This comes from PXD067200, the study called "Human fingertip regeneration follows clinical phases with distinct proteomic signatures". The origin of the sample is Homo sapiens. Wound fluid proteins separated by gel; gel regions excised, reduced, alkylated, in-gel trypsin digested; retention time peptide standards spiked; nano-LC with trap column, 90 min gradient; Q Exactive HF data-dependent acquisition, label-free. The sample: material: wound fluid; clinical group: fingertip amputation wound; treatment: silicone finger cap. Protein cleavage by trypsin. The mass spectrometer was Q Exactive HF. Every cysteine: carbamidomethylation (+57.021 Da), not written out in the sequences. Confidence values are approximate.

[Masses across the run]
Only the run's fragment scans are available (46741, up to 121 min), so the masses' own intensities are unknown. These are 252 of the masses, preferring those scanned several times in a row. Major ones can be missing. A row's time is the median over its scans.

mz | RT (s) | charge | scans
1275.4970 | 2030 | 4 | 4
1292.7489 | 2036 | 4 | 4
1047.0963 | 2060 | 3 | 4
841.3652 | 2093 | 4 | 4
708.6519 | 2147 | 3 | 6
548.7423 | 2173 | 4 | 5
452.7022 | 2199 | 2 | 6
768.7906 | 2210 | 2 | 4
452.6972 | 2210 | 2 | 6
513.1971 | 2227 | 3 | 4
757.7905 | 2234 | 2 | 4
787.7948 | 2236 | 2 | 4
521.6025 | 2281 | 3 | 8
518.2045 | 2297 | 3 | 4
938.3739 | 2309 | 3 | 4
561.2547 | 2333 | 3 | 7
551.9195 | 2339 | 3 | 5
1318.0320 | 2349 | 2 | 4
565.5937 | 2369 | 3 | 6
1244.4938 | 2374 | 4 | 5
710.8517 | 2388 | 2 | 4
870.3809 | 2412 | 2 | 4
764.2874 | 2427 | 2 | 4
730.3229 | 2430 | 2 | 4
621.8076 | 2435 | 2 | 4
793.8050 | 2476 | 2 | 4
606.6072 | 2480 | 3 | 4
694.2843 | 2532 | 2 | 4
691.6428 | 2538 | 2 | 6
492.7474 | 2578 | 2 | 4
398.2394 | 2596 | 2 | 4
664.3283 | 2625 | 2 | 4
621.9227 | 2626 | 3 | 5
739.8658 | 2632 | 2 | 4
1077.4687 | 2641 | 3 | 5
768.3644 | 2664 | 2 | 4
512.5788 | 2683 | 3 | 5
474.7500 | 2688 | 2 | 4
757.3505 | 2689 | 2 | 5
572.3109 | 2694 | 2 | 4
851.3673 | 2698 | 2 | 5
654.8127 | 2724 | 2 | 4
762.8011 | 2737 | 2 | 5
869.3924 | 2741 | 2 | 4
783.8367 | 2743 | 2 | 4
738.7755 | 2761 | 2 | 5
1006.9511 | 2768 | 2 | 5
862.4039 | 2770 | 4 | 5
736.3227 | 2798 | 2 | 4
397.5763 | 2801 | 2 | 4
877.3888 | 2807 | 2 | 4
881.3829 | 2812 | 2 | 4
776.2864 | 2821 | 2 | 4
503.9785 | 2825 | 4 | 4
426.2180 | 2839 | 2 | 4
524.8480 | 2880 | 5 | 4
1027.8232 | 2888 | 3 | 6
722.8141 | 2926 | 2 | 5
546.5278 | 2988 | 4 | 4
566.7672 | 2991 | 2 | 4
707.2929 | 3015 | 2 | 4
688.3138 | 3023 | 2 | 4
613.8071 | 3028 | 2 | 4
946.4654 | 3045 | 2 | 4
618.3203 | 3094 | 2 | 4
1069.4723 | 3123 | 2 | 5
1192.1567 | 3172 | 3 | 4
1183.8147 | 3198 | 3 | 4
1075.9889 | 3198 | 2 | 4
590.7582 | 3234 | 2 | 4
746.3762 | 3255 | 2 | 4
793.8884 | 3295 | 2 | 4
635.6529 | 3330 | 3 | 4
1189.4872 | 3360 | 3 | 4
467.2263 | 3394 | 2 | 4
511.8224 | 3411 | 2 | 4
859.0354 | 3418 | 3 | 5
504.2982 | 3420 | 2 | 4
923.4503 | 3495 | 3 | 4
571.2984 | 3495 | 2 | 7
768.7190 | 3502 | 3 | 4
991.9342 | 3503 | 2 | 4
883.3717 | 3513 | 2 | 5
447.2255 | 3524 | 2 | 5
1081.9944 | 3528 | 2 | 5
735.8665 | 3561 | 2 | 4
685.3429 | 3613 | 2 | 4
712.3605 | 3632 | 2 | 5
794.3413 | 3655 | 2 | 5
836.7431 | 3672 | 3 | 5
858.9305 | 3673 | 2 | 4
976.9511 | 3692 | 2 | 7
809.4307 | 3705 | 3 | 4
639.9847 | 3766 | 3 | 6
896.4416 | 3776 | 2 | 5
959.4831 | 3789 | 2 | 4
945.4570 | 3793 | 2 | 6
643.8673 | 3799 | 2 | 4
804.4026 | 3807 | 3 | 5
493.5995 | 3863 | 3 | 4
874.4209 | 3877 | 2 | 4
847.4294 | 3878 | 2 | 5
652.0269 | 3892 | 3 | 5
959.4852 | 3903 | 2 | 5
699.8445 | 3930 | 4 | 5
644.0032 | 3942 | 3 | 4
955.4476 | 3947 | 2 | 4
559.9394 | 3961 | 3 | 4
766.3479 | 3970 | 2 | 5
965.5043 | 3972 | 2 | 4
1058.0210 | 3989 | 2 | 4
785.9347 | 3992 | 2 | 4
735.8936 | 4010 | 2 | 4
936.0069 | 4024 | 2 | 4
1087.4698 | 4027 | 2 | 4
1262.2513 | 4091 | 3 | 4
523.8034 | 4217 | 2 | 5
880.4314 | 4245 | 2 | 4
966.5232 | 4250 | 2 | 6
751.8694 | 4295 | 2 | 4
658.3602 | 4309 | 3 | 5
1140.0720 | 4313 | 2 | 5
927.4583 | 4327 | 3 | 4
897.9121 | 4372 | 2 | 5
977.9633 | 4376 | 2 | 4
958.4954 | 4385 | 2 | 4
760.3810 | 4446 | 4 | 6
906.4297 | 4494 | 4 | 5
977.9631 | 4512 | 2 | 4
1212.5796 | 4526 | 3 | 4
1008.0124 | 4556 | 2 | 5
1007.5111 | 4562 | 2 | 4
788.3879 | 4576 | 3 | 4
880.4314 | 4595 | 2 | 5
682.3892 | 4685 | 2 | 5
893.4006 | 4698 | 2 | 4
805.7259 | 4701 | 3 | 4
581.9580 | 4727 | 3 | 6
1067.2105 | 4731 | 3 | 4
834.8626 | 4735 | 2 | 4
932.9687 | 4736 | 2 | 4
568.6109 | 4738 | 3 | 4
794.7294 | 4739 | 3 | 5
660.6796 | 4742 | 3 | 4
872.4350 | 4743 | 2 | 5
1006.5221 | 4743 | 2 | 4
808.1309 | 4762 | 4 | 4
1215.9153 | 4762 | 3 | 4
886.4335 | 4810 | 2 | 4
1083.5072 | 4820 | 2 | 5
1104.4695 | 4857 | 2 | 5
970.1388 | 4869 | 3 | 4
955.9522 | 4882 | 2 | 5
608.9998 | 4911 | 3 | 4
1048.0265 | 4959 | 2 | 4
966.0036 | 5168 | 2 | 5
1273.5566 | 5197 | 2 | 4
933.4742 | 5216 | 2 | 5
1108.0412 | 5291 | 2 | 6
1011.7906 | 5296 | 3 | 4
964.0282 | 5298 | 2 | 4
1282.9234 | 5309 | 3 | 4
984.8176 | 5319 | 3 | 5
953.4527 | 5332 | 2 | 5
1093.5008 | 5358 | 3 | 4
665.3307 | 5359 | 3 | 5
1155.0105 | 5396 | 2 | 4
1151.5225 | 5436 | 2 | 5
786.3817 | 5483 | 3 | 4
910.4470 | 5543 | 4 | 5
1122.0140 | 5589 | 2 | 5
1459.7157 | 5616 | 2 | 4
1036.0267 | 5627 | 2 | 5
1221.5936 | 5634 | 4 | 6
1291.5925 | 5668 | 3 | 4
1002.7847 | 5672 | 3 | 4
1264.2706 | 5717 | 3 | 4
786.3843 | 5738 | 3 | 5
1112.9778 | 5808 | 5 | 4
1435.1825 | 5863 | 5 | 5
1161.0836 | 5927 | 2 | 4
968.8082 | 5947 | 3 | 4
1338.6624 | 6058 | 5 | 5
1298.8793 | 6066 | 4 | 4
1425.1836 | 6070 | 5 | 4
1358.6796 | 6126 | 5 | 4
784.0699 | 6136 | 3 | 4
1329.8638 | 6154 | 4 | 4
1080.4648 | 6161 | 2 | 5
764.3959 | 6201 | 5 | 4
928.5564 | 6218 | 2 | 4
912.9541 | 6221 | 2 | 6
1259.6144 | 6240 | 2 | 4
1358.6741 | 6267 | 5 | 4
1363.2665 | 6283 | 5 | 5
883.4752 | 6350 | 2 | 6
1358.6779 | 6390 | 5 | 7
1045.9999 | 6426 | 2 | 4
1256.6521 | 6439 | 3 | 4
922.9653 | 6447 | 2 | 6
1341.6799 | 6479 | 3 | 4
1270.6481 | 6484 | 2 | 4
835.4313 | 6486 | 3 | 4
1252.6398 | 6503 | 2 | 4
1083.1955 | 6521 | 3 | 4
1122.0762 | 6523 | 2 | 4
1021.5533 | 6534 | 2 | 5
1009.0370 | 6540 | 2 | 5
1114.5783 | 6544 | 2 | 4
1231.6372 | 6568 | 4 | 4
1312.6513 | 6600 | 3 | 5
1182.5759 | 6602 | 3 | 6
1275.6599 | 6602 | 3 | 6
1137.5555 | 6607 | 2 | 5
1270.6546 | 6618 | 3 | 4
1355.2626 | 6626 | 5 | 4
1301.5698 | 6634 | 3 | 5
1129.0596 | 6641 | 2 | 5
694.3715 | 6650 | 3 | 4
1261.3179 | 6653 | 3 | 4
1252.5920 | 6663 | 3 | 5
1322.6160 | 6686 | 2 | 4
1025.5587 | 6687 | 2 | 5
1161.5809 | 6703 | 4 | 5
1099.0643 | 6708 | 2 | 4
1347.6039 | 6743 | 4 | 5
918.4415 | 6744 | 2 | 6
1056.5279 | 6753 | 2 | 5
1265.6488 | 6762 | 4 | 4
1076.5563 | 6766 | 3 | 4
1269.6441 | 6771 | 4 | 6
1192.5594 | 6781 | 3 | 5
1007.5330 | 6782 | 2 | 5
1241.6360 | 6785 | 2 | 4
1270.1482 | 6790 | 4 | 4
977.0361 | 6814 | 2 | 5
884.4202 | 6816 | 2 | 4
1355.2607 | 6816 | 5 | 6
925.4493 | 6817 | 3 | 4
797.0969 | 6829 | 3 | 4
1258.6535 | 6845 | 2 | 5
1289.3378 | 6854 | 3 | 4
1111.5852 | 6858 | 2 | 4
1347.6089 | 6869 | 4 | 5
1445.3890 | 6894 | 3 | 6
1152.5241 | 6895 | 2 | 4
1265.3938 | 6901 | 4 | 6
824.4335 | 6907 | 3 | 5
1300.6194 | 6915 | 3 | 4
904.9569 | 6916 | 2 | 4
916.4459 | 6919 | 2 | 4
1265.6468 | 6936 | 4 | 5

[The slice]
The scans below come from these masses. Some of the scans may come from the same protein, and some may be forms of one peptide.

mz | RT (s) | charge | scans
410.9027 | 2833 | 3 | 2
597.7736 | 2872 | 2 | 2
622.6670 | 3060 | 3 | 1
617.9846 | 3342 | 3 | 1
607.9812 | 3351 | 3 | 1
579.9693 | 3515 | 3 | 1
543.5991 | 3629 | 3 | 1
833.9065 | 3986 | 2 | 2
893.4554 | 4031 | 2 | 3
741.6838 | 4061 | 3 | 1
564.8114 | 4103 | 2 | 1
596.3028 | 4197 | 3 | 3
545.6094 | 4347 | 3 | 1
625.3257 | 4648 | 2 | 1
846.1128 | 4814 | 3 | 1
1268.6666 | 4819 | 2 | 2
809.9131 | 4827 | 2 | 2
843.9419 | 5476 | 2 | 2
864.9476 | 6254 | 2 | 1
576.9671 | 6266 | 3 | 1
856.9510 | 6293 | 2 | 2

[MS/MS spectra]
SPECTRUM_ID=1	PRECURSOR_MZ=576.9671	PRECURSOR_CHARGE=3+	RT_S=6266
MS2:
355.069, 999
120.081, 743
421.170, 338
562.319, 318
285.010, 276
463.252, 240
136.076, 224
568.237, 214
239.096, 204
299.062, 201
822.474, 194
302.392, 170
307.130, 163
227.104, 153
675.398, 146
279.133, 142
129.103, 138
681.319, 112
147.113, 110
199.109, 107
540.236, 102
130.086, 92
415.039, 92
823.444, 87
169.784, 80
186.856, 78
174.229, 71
Ranked matches: {"(+42.01)-TYNFLPEFLVSTQK": "85%"}
Assigned peaks: 120.081 [immonium F] | 129.103 [y1-H2O] | 130.086 [y1-NH3] | 136.076 [immonium Y] | 147.113 [y1] | 199.109 [int(PE-CO)] | 227.104 [int(PE)] | 279.133 [a2] | 307.130 [b2] | 421.170 [b3] | 463.252 [y4] | 562.319 [y5] | 568.237 [b4] | 675.398 [y6] | 681.319 [b5] | 822.474 [y7]

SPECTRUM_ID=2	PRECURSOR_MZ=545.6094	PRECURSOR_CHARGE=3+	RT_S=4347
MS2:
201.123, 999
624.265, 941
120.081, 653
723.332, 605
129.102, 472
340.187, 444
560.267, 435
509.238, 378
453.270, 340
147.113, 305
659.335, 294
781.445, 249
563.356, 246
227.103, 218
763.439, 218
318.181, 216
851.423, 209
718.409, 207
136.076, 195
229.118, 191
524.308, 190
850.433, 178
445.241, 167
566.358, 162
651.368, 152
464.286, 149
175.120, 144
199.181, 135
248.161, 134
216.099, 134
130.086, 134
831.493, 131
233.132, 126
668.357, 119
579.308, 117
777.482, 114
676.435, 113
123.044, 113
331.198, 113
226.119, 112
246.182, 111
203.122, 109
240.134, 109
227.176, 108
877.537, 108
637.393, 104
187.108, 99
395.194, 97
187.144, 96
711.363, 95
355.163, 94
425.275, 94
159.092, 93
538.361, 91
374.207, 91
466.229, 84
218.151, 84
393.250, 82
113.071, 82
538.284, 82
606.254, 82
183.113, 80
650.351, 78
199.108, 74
Ranked matches: {"IPELLASGMVDNM(+15.99)TK": "99%"}
Assigned peaks: 129.102 [y1-H2O] | 130.086 [y1-NH3] | 147.113 [y1] | 216.099 [int(ASG)] | 248.161 [y2] | 331.198 [y3-CH4SO] | 340.187 [b3] | 395.194 [y3] | 425.275 [a4] | 445.241 [y4-CH4SO] | 453.270 [b4] | 509.238 [y4] | 524.308 [int(PELLA)] | 538.361 [a5] | 560.267 [y5-CH4SO] | 566.358 [b5] | 606.254 [y5-H2O] | 624.265 [y5] | 637.393 [b6] | 659.335 [y6-CH4SO] | 723.332 [y6] | 763.439 [b8-H2O] | 781.445 [b8]

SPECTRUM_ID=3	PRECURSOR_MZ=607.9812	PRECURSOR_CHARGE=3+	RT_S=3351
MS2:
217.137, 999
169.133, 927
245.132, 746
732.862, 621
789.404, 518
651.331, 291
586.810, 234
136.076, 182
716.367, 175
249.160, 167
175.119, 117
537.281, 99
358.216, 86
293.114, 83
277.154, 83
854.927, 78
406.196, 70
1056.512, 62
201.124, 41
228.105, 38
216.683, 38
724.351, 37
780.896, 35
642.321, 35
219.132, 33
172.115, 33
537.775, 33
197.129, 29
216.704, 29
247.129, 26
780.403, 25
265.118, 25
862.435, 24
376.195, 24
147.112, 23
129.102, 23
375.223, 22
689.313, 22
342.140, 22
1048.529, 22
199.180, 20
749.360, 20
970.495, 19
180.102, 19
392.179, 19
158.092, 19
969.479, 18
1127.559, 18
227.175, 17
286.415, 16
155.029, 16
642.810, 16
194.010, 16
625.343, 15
Ranked matches: {"LMIYEVSNRPSGVSNR": "99%"}
Assigned peaks: 136.076 [immonium Y] | 158.092 [y1-NH3] | 175.119 [y1] | 217.137 [a2] | 245.132 [b2] | 249.160 [int(IY-CO)] | 265.118 [int(YE-CO)] | 277.154 [int(IY)] | 293.114 [int(YE)] | 358.216 [b3] | 376.195 [y3] | 392.179 [int(YEV)] | 406.196 [int(IYE)] | 537.281 [y10²⁺] | 586.810 [y11²⁺] | 642.321 [y12-H2O²⁺] | 651.331 [y12²⁺] | 716.367 [y7] | 724.351 [y13-NH3²⁺] | 732.862 [y13²⁺] | 780.403 [y14-H2O²⁺] | 780.896 [y14-NH3²⁺] | 789.404 [y14²⁺] | 854.927 [y15²⁺] | 969.479 [y9-NH3] | 1056.512 [y10-NH3]

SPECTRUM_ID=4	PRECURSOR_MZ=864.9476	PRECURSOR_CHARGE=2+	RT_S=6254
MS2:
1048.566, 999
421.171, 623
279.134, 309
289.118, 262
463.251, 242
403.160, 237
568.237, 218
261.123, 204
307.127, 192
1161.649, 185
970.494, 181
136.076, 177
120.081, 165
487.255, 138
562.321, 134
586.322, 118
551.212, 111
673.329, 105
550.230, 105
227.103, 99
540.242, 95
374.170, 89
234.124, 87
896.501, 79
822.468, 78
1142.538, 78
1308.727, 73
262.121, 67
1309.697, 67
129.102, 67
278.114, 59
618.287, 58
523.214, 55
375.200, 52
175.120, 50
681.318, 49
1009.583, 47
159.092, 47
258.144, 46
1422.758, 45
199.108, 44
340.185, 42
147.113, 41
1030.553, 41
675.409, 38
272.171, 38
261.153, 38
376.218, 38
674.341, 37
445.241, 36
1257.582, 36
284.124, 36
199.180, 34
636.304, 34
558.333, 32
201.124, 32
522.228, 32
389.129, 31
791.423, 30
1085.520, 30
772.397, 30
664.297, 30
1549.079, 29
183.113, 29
The same neutral mass as scan 1, in a different charge state and at about the same time. Shared peaks include that scan's b3, b4, b5, y1, y4, y5, y6 and y7.
Ranked matches: {"(+42.01)-TYNFLPEFLVSTQK": "65%"}
Assigned peaks: 120.081 [immonium F] | 129.102 [y1-H2O] | 136.076 [immonium Y] | 147.113 [y1] | 199.108 [int(PE-CO)] | 227.103 [int(PE)] | 258.144 [y2-NH3] | 278.114 [int(YN)] | 279.134 [a2] | 289.118 [b2-H2O] | 307.127 [b2] | 340.185 [int(LPE)] | 374.170 [int(PEF)] | 375.200 [int(NFL)] | 376.218 [y3] | 403.160 [b3-H2O] | 421.171 [b3] | 445.241 [y4-H2O] | 463.251 [y4] | 487.255 [int(FLPE)] | 540.242 [a4] | 550.230 [b4-H2O] | 551.212 [b4-NH3] | 562.321 [y5] | 568.237 [b4] | 586.322 [int(PEFLV)] | 664.297 [b5-NH3] | 675.409 [y6] | 681.318 [b5] | 822.468 [y7] | 1030.553 [y9-H2O] | 1048.566 [y9] | 1161.649 [y10] | 1308.727 [y11] | 1422.758 [y12]

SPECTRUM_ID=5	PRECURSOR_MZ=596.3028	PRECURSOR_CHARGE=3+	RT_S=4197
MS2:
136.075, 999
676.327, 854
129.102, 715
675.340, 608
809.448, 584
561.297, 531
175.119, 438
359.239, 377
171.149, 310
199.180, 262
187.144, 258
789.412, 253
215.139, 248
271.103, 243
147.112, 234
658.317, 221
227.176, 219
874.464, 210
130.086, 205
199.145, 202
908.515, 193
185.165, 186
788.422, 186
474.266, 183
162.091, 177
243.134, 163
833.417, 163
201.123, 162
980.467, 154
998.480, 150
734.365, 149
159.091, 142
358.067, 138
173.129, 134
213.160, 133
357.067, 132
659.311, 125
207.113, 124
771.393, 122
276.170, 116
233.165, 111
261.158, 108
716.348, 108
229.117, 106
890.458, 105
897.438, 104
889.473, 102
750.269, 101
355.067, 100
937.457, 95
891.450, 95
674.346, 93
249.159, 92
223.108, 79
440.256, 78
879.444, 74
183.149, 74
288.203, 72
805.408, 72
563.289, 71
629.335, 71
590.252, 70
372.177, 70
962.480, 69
Ranked matches: {"FKLEESYTLN(+0.98)SDLAR": "55%", "FKLEESYTLNSDLAR selected as M+1": "40%"}
Assigned peaks (first sequence): 136.075 [immonium Y] | 175.119 [y1] | 276.170 [b2] | 359.239 [y3] | 372.177 [int(LEE)] | 474.266 [y4] | 561.297 [y5] | 629.335 [b5-H2O] | 658.317 [y6-H2O] | 676.327 [y6] | 734.365 [b6] | 771.393 [y7-H2O] | 789.412 [y7] | 890.458 [y8] | 897.438 [b7] | 980.467 [b8-H2O] | 998.480 [b8]

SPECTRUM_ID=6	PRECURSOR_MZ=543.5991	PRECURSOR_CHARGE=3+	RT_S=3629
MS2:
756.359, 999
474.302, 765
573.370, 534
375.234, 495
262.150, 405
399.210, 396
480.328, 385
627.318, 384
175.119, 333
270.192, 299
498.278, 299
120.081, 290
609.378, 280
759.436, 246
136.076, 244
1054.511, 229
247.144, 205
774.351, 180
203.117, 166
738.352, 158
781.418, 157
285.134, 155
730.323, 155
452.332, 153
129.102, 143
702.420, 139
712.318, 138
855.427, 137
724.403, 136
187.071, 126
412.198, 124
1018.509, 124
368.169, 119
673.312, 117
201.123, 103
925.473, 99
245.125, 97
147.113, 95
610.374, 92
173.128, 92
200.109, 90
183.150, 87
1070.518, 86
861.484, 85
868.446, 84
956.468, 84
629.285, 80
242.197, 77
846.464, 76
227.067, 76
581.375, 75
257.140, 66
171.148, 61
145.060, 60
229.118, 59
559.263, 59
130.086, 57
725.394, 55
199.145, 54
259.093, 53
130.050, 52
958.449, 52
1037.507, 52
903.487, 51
Ranked matches: {"(+26.02)-TFHFNTVEEVHSR": "85%"}
Assigned peaks: 120.081 [immonium F] | 175.119 [y1] | 200.109 [y3²⁺] | 245.125 [y2-NH3] | 247.144 [a2] | 262.150 [y2] | 399.210 [y3] | 412.198 [b3] | 498.278 [y4] | 559.263 [b4] | 627.318 [y5] | 673.312 [b5] | 738.352 [y6-H2O] | 756.359 [y6] | 774.351 [b6] | 855.427 [y7] | 956.468 [y8] | 1070.518 [y9]

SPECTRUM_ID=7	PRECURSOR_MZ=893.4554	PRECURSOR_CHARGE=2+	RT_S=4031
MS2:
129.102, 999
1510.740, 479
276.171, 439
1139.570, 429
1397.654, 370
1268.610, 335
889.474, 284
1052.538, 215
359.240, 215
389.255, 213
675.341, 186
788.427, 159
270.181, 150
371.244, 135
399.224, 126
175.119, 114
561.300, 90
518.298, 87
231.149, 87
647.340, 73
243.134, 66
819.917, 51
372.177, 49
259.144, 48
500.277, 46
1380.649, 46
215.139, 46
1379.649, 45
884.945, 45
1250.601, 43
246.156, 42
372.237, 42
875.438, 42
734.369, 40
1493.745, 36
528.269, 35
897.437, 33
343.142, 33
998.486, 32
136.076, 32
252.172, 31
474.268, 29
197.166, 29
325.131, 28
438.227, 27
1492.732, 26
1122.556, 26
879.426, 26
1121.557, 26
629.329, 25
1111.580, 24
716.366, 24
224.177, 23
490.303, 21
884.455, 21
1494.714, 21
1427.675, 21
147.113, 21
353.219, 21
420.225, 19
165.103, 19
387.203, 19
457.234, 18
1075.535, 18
Ranked matches: {"FKLEESYTLNSDLAR": "99%"}
Assigned peaks: 136.076 [immonium Y] | 175.119 [y1] | 215.139 [int(TL)] | 243.134 [int(LE)] | 246.156 [y2] | 259.144 [b2-NH3] | 276.171 [b2] | 359.240 [y3] | 371.244 [b3-H2O] | 372.177 [int(LEE)] | 389.255 [b3] | 474.268 [y4] | 490.303 [a4] | 518.298 [b4] | 561.300 [y5] | 629.329 [b5-H2O] | 647.340 [b5] | 675.341 [y6] | 716.366 [b6-H2O] | 734.369 [b6] | 788.427 [y7] | 819.917 [y14²⁺] | 879.426 [b7-H2O] | 884.455 [precursor-H2O²⁺] | 884.945 [precursor-NH3²⁺] | 889.474 [y8] | 897.437 [b7] | 998.486 [b8] | 1052.538 [y9] | 1121.557 [y10-H2O] | 1122.556 [y10-H2O+i] | 1139.570 [y10] | 1250.601 [y11-H2O] | 1268.610 [y11] | 1379.649 [y12-H2O] | 1380.649 [y12-H2O+i] | 1397.654 [y12] | 1427.675 [b12] | 1492.732 [y13-H2O] | 1493.745 [y13-H2O+i] | 1510.740 [y13]

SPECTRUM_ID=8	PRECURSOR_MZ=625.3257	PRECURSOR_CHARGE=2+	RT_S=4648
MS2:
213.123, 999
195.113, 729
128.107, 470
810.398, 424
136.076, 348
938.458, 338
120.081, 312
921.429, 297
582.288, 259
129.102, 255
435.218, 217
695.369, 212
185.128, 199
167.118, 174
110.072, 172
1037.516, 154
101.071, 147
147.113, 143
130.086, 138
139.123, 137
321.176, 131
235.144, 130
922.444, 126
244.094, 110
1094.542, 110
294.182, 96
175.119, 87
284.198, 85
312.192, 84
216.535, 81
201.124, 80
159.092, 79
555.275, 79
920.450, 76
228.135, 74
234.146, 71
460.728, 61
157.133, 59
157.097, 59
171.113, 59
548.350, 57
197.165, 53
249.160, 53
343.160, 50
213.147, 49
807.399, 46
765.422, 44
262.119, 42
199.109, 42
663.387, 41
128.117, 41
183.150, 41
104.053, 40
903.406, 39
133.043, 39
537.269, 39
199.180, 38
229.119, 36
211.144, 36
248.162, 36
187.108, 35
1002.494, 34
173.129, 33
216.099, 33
Ranked matches: {"(+42.01)-LGVQDLFNSSK": "85%"}
Assigned peaks: 101.071 [immonium Q] | 120.081 [immonium F] | 128.107 [a1] | 129.102 [y1-H2O] | 130.086 [y1-NH3] | 147.113 [y1] | 157.097 [int(GV)] | 185.128 [a2] | 195.113 [b2-H2O] | 201.124 [int(DL-CO)] | 213.123 [b2] | 216.099 [int(QD-CO)] | 228.135 [int(VQ)] | 229.119 [int(DL)] | 234.146 [y2] | 244.094 [int(QD)] | 262.119 [int(FN)] | 284.198 [a3] | 294.182 [b3-H2O] | 312.192 [b3] | 321.176 [y3] | 343.160 [int(VQD)] | 435.218 [y4] | 460.728 [y8-H2O²⁺] | 537.269 [b5-H2O] | 555.275 [b5] | 582.288 [y5] | 695.369 [y6] | 810.398 [y7] | 920.450 [y8-H2O] | 921.429 [y8-NH3] | 938.458 [y8] | 1037.516 [y9] | 1094.542 [y10]

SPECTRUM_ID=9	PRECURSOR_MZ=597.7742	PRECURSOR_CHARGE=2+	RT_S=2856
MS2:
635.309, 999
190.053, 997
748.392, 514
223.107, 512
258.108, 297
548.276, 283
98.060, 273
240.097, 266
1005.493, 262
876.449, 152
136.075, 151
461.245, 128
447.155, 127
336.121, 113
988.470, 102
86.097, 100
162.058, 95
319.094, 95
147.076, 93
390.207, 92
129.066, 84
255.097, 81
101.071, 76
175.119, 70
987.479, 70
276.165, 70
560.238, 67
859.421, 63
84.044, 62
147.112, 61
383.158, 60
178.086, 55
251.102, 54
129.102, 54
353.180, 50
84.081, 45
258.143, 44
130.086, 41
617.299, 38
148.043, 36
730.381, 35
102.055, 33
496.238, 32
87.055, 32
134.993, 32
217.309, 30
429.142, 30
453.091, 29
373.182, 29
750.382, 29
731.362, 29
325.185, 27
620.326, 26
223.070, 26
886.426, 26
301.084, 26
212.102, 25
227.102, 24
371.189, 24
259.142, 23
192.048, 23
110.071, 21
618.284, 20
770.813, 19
Ranked matches: {"(+42.01)-M(+15.99)EQLSSANTR": "99%"}
Assigned peaks: 84.044 [immonium E-H2O] | 86.097 [immonium L/I] | 87.055 [immonium N] | 101.071 [immonium Q] | 102.055 [immonium E] | 162.058 [a1] | 175.119 [y1] | 190.053 [b1] | 240.097 [int(EQ-H2O)] | 255.097 [b2-CH4SO] | 258.108 [int(EQ)] | 259.142 [y2-NH3] | 276.165 [y2] | 301.084 [b2-H2O] | 319.094 [b2] | 353.180 [int(EQL-H2O)] | 371.189 [int(EQL)] | 373.182 [y3-NH3] | 383.158 [b3-CH4SO] | 390.207 [y3] | 429.142 [b3-H2O] | 447.155 [b3] | 461.245 [y4] | 496.238 [b4-CH4SO] | 548.276 [y5] | 560.238 [b4] | 617.299 [y6-H2O] | 618.284 [y6-NH3] | 635.309 [y6] | 730.381 [y7-H2O] | 731.362 [y7-NH3] | 748.392 [y7] | 859.421 [y8-NH3] | 876.449 [y8] | 987.479 [y9-H2O] | 988.470 [y9-NH3] | 1005.493 [y9]

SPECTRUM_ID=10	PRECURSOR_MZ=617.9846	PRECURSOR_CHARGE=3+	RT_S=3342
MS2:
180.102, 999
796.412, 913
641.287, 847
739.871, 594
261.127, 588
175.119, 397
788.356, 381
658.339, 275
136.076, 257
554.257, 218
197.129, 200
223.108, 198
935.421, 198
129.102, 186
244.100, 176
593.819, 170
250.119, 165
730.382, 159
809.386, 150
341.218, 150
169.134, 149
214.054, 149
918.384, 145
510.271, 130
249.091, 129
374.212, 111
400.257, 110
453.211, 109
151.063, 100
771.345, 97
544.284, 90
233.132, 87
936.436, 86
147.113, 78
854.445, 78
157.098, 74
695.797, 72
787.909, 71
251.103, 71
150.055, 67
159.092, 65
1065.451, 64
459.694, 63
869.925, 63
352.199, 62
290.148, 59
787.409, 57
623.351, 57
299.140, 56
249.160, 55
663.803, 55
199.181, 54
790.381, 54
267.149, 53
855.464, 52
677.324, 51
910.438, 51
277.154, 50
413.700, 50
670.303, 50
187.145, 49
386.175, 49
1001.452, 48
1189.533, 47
Ranked matches: not identified

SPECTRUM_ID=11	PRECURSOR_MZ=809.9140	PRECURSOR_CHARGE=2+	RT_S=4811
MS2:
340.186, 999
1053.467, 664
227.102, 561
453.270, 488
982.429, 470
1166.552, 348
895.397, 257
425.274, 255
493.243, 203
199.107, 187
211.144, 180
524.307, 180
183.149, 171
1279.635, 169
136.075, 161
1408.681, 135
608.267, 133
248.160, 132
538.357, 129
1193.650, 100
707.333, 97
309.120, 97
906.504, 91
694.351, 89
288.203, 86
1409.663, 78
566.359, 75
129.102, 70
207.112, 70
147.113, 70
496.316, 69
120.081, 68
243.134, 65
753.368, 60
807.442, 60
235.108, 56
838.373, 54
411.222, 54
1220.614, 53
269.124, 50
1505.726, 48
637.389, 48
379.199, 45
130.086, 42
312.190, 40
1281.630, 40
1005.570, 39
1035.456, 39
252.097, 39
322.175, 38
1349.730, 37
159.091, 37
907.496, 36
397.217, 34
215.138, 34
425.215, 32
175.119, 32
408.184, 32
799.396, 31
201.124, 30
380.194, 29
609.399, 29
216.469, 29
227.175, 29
Compared with scan 2, the neutral mass is about 15.99 Da lighter. The peaks in common include that scan's b3, b4, b5, b6, y1 and y2. Moved by the same mass: that scan's y3 to 379.199, y4 to 493.243, y5 to 608.267, y6 to 707.333.
Ranked matches: {"IPELLASGMVDNMTK": "99%"}
Assigned peaks: 129.102 [y1-H2O] | 130.086 [y1-NH3] | 147.113 [y1] | 183.149 [a2] | 199.107 [int(PE-CO)] | 211.144 [b2] | 215.138 [int(EL-CO)] | 227.102 [int(PE)] | 227.175 [int(LL)] | 243.134 [int(EL)] | 248.160 [y2] | 312.190 [a3] | 322.175 [b3-H2O] | 340.186 [b3] | 379.199 [y3] | 425.274 [a4] | 453.270 [b4] | 493.243 [y4] | 524.307 [int(PELLA)] | 538.357 [a5] | 566.359 [b5] | 608.267 [y5] | 609.399 [a6] | 637.389 [b6] | 707.333 [y6] | 753.368 [y14²⁺] | 838.373 [y7] | 895.397 [y8] | 982.429 [y9] | 1035.456 [y10-H2O] | 1053.467 [y10] | 1166.552 [y11] | 1279.635 [y12] | 1408.681 [y13] | 1505.726 [y14]

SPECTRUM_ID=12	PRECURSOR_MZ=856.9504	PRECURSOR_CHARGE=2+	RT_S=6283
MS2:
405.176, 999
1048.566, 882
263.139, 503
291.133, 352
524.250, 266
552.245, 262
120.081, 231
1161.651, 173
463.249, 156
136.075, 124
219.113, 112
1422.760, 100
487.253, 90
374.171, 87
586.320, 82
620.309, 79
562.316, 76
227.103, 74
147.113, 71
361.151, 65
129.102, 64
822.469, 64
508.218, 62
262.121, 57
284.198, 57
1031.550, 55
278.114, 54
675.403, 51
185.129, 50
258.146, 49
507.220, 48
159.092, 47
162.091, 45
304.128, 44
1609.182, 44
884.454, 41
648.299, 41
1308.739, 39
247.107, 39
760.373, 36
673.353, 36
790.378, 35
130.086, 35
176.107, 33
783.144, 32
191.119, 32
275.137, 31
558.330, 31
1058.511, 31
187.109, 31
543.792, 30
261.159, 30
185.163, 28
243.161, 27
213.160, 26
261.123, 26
Against scan 1, the neutral mass is about 15.99 Da lighter. The peaks in common include scan 1's y1, y4, y5, y6 and y7. Shifted by that mass: that scan's b2 to 291.133, b3 to 405.176, b4 to 552.245.
Ranked matches: {"(+26.02)-TYNFLPEFLVSTQK": "80%"}
Assigned peaks: 120.081 [immonium F] | 129.102 [y1-H2O] | 130.086 [y1-NH3] | 136.075 [immonium Y] | 147.113 [y1] | 185.163 [int(LV-CO)] | 187.109 [int(VS)] | 213.160 [int(LV)] | 227.103 [int(PE)] | 258.146 [y2-NH3] | 261.159 [int(FL)] | 262.121 [int(NF)] | 263.139 [a2] | 278.114 [int(YN)] | 291.133 [b2] | 374.171 [int(PEF)] | 405.176 [b3] | 463.249 [y4] | 487.253 [int(FLPE)] | 524.250 [a4] | 552.245 [b4] | 562.316 [y5] | 586.320 [int(PEFLV)] | 648.299 [b5-NH3] | 673.353 [int(PEFLVS)] | 675.403 [y6] | 822.469 [y7] | 1048.566 [y9] | 1161.651 [y10] | 1422.760 [y12]

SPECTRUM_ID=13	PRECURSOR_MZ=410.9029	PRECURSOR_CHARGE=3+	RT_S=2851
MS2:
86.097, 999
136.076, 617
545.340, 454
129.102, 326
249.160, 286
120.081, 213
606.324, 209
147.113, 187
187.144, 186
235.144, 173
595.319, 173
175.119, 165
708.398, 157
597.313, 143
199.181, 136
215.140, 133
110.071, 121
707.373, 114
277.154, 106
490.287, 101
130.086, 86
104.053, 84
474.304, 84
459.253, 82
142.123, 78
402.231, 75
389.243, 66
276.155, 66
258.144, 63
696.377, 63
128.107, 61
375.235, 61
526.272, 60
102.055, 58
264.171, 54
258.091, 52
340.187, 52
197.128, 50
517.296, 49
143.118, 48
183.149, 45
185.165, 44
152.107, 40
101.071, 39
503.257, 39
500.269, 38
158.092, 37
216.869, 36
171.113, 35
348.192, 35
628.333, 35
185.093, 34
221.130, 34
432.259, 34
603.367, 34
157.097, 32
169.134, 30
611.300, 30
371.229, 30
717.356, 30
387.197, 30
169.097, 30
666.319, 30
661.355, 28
Ranked matches: {"KIEEQLTLEK": "99%"}
Assigned peaks: 86.097 [immonium L/I] | 101.071 [immonium Q] | 102.055 [immonium E] | 129.102 [y1-H2O] | 130.086 [y1-NH3] | 147.113 [y1] | 258.144 [y2-H2O] | 276.155 [y2] | 371.229 [b3] | 389.243 [y3] | 490.287 [y4] | 500.269 [b4] | 603.367 [y5] | 611.300 [b5-NH3] | 628.333 [b5]

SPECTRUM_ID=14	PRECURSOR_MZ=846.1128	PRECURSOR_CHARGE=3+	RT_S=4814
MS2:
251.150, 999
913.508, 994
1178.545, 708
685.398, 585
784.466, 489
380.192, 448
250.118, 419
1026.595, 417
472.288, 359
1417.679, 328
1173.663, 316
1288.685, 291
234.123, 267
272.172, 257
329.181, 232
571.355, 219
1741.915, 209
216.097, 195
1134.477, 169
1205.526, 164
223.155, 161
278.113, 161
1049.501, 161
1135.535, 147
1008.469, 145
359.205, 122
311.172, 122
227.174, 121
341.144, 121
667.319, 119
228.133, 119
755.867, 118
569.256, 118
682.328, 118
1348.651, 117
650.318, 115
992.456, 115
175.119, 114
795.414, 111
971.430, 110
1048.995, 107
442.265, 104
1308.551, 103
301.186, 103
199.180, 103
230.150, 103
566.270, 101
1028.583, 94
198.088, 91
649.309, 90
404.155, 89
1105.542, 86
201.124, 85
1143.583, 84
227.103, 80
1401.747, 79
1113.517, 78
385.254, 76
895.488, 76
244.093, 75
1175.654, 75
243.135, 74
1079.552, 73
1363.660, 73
Ranked matches: {"LHEWTKPENLDFIEVNVSLPR": "99%"}
Assigned peaks: 175.119 [y1] | 201.124 [int(SL)] | 216.097 [int(EN-CO)] | 223.155 [a2] | 227.103 [int(PE)] | 228.133 [y4-NH3²⁺] | 230.150 [int(TK)] | 243.135 [int(IE)] | 244.093 [int(EN)] | 251.150 [b2] | 272.172 [y2] | 341.144 [int(PEN)] | 380.192 [b3] | 385.254 [y3] | 472.288 [y4] | 566.270 [b4] | 569.256 [int(PENLD)] | 571.355 [y5] | 649.309 [b5-H2O] | 667.319 [b5] | 682.328 [b11²⁺] | 685.398 [y6] | 755.867 [b12²⁺] | 784.466 [y7] | 795.414 [b6] | 913.508 [y8] | 1026.595 [y9] | 1143.583 [y19²⁺] | 1173.663 [y10] | 1288.685 [y11] | 1363.660 [b11] | 1741.915 [y15]

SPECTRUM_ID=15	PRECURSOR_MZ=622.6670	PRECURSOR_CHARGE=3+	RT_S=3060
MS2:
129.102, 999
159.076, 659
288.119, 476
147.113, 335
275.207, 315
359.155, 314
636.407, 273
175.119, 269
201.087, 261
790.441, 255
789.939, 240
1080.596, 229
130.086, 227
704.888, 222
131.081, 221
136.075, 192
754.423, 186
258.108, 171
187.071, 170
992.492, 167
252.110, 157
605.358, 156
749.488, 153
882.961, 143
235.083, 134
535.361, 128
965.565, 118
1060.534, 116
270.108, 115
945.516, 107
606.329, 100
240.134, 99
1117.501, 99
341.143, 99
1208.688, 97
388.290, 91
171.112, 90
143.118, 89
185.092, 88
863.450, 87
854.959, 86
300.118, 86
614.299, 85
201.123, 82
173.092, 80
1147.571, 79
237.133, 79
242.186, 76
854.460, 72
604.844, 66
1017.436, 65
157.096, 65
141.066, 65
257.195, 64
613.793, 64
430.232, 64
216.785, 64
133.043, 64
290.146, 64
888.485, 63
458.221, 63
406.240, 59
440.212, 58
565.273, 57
Ranked matches: {"TGEAVAEKDSEITFIKK": "99%"}
Assigned peaks: 129.102 [y1-H2O] | 130.086 [y1-NH3] | 131.081 [a2] | 141.066 [b2-H2O] | 143.118 [int(AV-CO)] | 147.113 [y1] | 159.076 [b2] | 171.112 [int(AV)] | 173.092 [int(EA-CO)] | 187.071 [int(GE)] | 201.087 [int(EA)] | 242.186 [int(IK)] | 257.195 [y2-H2O] | 258.108 [int(GEA)] | 270.108 [b3-H2O] | 275.207 [y2] | 288.119 [b3] | 341.143 [b4-H2O] | 359.155 [b4] | 388.290 [y3] | 430.232 [a5] | 440.212 [b5-H2O] | 458.221 [b5] | 535.361 [y4] | 604.844 [y10²⁺] | 636.407 [y5] | 704.888 [y12²⁺] | 749.488 [y6] | 754.423 [y13²⁺] | 789.939 [y14²⁺] | 790.441 [y14²⁺+i] | 854.460 [y15²⁺] | 854.959 [y15²⁺+i] | 965.565 [y8] | 1080.596 [y9] | 1117.501 [b11] | 1208.688 [y10]

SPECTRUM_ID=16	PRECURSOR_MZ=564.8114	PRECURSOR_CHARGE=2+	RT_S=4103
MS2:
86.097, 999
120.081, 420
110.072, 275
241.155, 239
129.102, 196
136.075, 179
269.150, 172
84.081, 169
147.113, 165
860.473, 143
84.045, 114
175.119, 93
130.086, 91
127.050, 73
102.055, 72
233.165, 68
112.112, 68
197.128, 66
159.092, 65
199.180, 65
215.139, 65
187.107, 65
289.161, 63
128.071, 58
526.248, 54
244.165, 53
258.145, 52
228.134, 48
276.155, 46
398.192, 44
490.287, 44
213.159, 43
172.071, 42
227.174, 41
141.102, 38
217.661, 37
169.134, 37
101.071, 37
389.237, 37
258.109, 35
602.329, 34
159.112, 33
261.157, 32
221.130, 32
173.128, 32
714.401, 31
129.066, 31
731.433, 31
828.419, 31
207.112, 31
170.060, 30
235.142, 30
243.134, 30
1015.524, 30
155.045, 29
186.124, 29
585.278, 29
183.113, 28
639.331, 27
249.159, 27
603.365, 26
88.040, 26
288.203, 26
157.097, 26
Relative to scan 13, this peptide measures about 102.08 Da lighter. Recurring here: that scan's y1, y2, y3, y4 and y5. Shifted by that mass: that scan's b3 to 269.150 (b2 here), b4 to 398.192 (b3 here), b5 to 526.248 (b4 here).
Ranked matches: {"(+26.02)-IEEQLTLEK": "85%"}
Assigned peaks: 84.045 [immonium E-H2O] | 84.081 [immonium K-NH3] | 86.097 [immonium L/I] | 101.071 [immonium Q] | 102.055 [immonium E] | 112.112 [a1] | 129.102 [y1-H2O] | 130.086 [y1-NH3] | 147.113 [y1] | 197.128 [int(LT-H2O)] | 215.139 [int(LT)] | 241.155 [a2] | 243.134 [int(LE)] | 258.109 [int(EQ)] | 258.145 [y2-H2O] | 269.150 [b2] | 276.155 [y2] | 389.237 [y3] | 398.192 [b3] | 490.287 [y4] | 526.248 [b4] | 603.365 [y5] | 639.331 [b5] | 714.401 [y6-NH3] | 731.433 [y6] | 860.473 [y7]

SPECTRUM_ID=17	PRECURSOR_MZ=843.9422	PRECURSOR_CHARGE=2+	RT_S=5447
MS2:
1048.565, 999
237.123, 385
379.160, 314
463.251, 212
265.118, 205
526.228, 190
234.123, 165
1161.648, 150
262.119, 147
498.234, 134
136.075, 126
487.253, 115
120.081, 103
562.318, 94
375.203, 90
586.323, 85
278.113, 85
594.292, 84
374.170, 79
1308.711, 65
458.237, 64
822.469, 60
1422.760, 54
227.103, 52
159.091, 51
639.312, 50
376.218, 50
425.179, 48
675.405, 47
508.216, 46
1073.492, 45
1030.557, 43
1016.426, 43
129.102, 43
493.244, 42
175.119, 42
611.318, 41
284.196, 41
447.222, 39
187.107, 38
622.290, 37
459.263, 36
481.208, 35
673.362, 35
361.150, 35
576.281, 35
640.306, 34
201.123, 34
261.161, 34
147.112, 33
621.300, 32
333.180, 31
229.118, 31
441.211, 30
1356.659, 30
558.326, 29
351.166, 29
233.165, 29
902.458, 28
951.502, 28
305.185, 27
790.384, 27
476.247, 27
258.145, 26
Relative to scan 1, this peptide measures about 42.01 Da lighter. Recurring here: that scan's y1, y4, y5, y6 and y7. Shifted by that mass: that scan's b2 to 265.118, b3 to 379.160, b4 to 526.228, b5 to 639.312.
Ranked matches: {"TYNFLPEFLVSTQK": "99%"}
Assigned peaks: 120.081 [immonium F] | 129.102 [y1-H2O] | 136.075 [immonium Y] | 147.112 [y1] | 187.107 [int(VS)] | 227.103 [int(PE)] | 233.165 [int(FL-CO)] | 234.123 [int(NF-CO)] | 237.123 [a2] | 258.145 [y2-NH3] | 261.161 [int(FL)] | 262.119 [int(NF)] | 265.118 [b2] | 278.113 [int(YN)] | 351.166 [a3] | 361.150 [b3-H2O] | 374.170 [int(PEF)] | 375.203 [int(NFL)] | 376.218 [y3] | 379.160 [b3] | 425.179 [int(YNF)] | 463.251 [y4] | 487.253 [int(FLPE)] | 498.234 [a4] | 508.216 [b4-H2O] | 526.228 [b4] | 562.318 [y5] | 586.323 [int(PEFLV)] | 611.318 [a5] | 621.300 [b5-H2O] | 622.290 [b5-NH3] | 639.312 [b5] | 675.405 [y6] | 822.469 [y7] | 1030.557 [y9-H2O] | 1048.565 [y9] | 1161.648 [y10] | 1308.711 [y11] | 1422.760 [y12]

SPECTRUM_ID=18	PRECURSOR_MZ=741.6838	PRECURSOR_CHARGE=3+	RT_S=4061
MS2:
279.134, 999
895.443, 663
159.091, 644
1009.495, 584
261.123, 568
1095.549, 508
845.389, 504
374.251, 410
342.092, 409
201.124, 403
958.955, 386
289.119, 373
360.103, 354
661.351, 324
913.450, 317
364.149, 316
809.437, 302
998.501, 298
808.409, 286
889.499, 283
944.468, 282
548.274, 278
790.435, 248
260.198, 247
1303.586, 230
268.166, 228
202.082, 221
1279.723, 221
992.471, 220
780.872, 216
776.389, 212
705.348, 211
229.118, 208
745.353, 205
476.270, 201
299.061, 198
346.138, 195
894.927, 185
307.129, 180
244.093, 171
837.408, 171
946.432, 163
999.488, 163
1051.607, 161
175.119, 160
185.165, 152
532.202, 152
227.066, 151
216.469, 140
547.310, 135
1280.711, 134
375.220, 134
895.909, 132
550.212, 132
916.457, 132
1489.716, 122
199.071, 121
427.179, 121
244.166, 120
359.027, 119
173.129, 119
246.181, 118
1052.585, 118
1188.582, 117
Ranked matches: {"(+42.01)-TYGADLASVDFQHASEDARK": "80%"}
Assigned peaks: 244.093 [int(GAD)] | 279.134 [a2] | 289.119 [b2-H2O] | 307.129 [b2] | 346.138 [b3-H2O] | 364.149 [b3] | 374.251 [y3] | 532.202 [b5-H2O] | 550.212 [b5] | 705.348 [y6] | 745.353 [y13²⁺] | 776.389 [y7] | 780.872 [y14²⁺] | 837.408 [y15²⁺] | 894.927 [y16²⁺] | 895.443 [y8-H2O] | 913.450 [y8] | 958.955 [y18²⁺] | 1188.582 [y10] | 1303.586 [y11] | 1489.716 [y13]

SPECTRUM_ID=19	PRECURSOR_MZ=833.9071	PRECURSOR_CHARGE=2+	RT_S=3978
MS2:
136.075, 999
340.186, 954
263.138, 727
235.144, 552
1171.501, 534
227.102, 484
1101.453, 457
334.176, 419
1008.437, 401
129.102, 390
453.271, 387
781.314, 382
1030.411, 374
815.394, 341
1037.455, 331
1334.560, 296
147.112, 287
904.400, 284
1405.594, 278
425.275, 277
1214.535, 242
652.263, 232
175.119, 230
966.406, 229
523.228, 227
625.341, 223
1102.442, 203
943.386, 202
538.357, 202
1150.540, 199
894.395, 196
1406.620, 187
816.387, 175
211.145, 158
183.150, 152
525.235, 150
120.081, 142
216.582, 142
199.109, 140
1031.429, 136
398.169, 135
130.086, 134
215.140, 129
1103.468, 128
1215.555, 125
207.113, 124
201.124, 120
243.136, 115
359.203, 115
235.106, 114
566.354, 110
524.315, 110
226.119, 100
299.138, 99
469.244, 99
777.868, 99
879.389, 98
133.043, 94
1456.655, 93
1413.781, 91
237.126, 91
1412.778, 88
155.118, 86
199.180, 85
Against scan 2, this peptide measures about 31.99 Da heavier. Recurring here: that scan's b3, b4, b5 and y1.
Ranked matches: {"IPELLASGM(+15.99)VDNM(+31.99)TK": "85%"}
Assigned peaks: 129.102 [y1-H2O] | 130.086 [y1-NH3] | 147.112 [y1] | 183.150 [a2] | 211.145 [b2] | 340.186 [b3] | 425.275 [a4] | 453.271 [b4] | 525.235 [y4] | 538.357 [a5] | 566.354 [b5] | 879.389 [y8-CH4SO] | 943.386 [y8] | 1030.411 [y9] | 1037.455 [y10-CH4SO] | 1101.453 [y10] | 1150.540 [y11-CH4SO] | 1214.535 [y11] | 1456.655 [y13]

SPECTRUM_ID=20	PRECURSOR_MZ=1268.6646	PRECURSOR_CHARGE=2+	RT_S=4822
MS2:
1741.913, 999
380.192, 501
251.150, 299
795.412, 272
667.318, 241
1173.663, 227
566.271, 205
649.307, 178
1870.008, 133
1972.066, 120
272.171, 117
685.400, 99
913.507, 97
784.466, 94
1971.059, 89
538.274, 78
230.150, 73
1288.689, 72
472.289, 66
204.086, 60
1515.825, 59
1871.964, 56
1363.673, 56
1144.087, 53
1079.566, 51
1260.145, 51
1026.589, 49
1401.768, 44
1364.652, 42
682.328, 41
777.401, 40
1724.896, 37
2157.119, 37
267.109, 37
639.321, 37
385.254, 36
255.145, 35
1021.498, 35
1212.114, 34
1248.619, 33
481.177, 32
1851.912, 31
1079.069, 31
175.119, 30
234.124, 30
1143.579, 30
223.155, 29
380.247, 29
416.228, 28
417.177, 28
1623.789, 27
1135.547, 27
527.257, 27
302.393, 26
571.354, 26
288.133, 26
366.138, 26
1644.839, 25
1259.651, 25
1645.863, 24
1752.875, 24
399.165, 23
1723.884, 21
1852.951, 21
Same neutral mass as scan 14, in a different charge state and at about the same time. The peaks in common include that scan's y6, y7, y8, y9, y10, y11, y15 and y19²⁺.
Ranked matches: {"LHEWTKPENLDFIEVNVSLPR": "99%"}
Assigned peaks: 175.119 [y1] | 223.155 [a2] | 230.150 [int(TK)] | 251.150 [b2] | 255.145 [y2-NH3] | 267.109 [int(HE)] | 272.171 [y2] | 288.133 [int(WT)] | 380.192 [b3] | 385.254 [y3] | 399.165 [int(EWT-H2O)] | 416.228 [int(WTK)] | 417.177 [int(EWT)] | 472.289 [y4] | 538.274 [a4] | 566.271 [b4] | 571.354 [y5] | 639.321 [a5] | 649.307 [b5-H2O] | 667.318 [b5] | 682.328 [b11²⁺] | 685.400 [y6] | 777.401 [b6-H2O] | 784.466 [y7] | 795.412 [b6] | 913.507 [y8] | 1021.498 [b8] | 1026.589 [y9] | 1079.069 [y18²⁺] | 1079.566 [y18²⁺+i] | 1135.547 [b9] | 1143.579 [y19²⁺] | 1144.087 [y19²⁺+i] | 1173.663 [y10] | 1212.114 [y20²⁺] | 1248.619 [b10] | 1259.651 [precursor-H2O²⁺] | 1260.145 [precursor-NH3²⁺] | 1288.689 [y11] | 1363.673 [b11] | 1401.768 [y12] | 1515.825 [y13] | 1623.789 [b13] | 1644.839 [y14] | 1723.884 [y15-H2O] | 1724.896 [y15-NH3] | 1741.913 [y15] | 1752.875 [b14] | 1851.912 [b15] | 1852.951 [y16-NH3] | 1870.008 [y16] | 1971.059 [y17] | 1972.066 [y17+i] | 2157.119 [y18]

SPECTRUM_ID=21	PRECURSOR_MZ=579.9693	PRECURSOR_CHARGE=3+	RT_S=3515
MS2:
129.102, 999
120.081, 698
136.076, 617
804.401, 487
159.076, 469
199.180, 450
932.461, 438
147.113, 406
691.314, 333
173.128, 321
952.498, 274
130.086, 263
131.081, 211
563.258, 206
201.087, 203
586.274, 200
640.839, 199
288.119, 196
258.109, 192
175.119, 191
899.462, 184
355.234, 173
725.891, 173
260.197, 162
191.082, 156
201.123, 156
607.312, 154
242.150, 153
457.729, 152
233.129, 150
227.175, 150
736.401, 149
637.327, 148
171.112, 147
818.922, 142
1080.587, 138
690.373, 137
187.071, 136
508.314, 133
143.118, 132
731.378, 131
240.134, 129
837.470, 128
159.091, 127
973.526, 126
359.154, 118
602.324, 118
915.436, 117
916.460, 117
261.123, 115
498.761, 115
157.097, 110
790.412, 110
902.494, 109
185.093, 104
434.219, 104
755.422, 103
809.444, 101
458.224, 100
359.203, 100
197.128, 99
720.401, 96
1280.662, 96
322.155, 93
Compared with scan 15, this peptide measures about 128.09 Da lighter. Recurring here: that scan's b2, b3, b4, b5 and y1. Moved by the same mass: that scan's y3 to 260.197 (y2 here), y5 to 508.314 (y4 here), y8 to 837.470 (y7 here), y9 to 952.498 (y8 here), y10 to 1080.587 (y9 here).
Ranked matches: {"TGEAVAEKDSEITFIK": "99%"}
Assigned peaks: 120.081 [immonium F] | 129.102 [y1-H2O] | 130.086 [y1-NH3] | 131.081 [a2] | 147.113 [y1] | 159.076 [b2] | 242.150 [int(AVA)] | 258.109 [int(GEA)] | 260.197 [y2] | 288.119 [b3] | 359.154 [b4] | 458.224 [b5] | 508.314 [y4] | 640.839 [y11²⁺] | 690.373 [y12²⁺] | 725.891 [y13²⁺] | 790.412 [y14²⁺] | 818.922 [y15²⁺] | 837.470 [y7] | 952.498 [y8] | 1080.587 [y9] | 1280.662 [y11]

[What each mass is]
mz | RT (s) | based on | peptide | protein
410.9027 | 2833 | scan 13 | KIEEQLTLEK | SERPINB1
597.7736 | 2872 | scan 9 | (+42.01)-M(+15.99)EQLSSANTR | SERPINB1
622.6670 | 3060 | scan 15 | TGEAVAEKDSEITFIKK | C5
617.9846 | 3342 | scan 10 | unknown | -
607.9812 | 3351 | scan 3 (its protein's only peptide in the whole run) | LMIYEVSNRPSGVSNR | IGLV2-14 (rests on one peptide)
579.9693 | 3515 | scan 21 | TGEAVAEKDSEITFIK | C5
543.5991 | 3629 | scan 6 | (+26.02)-TFHFNTVEEVHSR | SERPINB1
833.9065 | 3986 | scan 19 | IPELLASGM(+15.99)VDNM(+31.99)TK | SERPINB1
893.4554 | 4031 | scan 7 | FKLEESYTLNSDLAR | SERPINB1
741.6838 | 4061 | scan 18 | (+42.01)-TYGADLASVDFQHASEDARK (uncertain) | SERPINB1, if the peptide is right
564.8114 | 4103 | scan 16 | (+26.02)-IEEQLTLEK | SERPINB1
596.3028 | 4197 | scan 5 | FKLEESYTLN(+0.98)SDLAR (uncertain) | SERPINB1
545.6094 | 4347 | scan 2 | IPELLASGMVDNM(+15.99)TK | SERPINB1
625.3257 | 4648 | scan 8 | (+42.01)-LGVQDLFNSSK | SERPINB1
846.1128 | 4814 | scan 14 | LHEWTKPENLDFIEVNVSLPR | SERPINB1
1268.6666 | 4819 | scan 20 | LHEWTKPENLDFIEVNVSLPR | SERPINB1
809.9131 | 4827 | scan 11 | IPELLASGMVDNMTK | SERPINB1
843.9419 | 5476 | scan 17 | TYNFLPEFLVSTQK | SERPINB1
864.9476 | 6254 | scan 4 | (+42.01)-TYNFLPEFLVSTQK (uncertain) | SERPINB1, if the peptide is right
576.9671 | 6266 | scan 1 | (+42.01)-TYNFLPEFLVSTQK | SERPINB1
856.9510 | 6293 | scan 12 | (+26.02)-TYNFLPEFLVSTQK (uncertain) | SERPINB1, if the peptide is right

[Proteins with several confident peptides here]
- Scans 1, 2, 5, 6, 7, 8, 9, 11, 13, 14, 16, 17, 19 and 20: 9 peptides of Leukocyte elastase inhibitor (SERPINB1, P30740). These scans cover residues 1-10, 57-69, 97-110, 144-158 and 245-301 of its 379 residues. Scans 4, 12 and 18 may belong here too.
- Scans 15 and 21: 2 peptides of Complement C5 (C5, P01031). These scans cover residues 1587-1603 of its 1676 residues.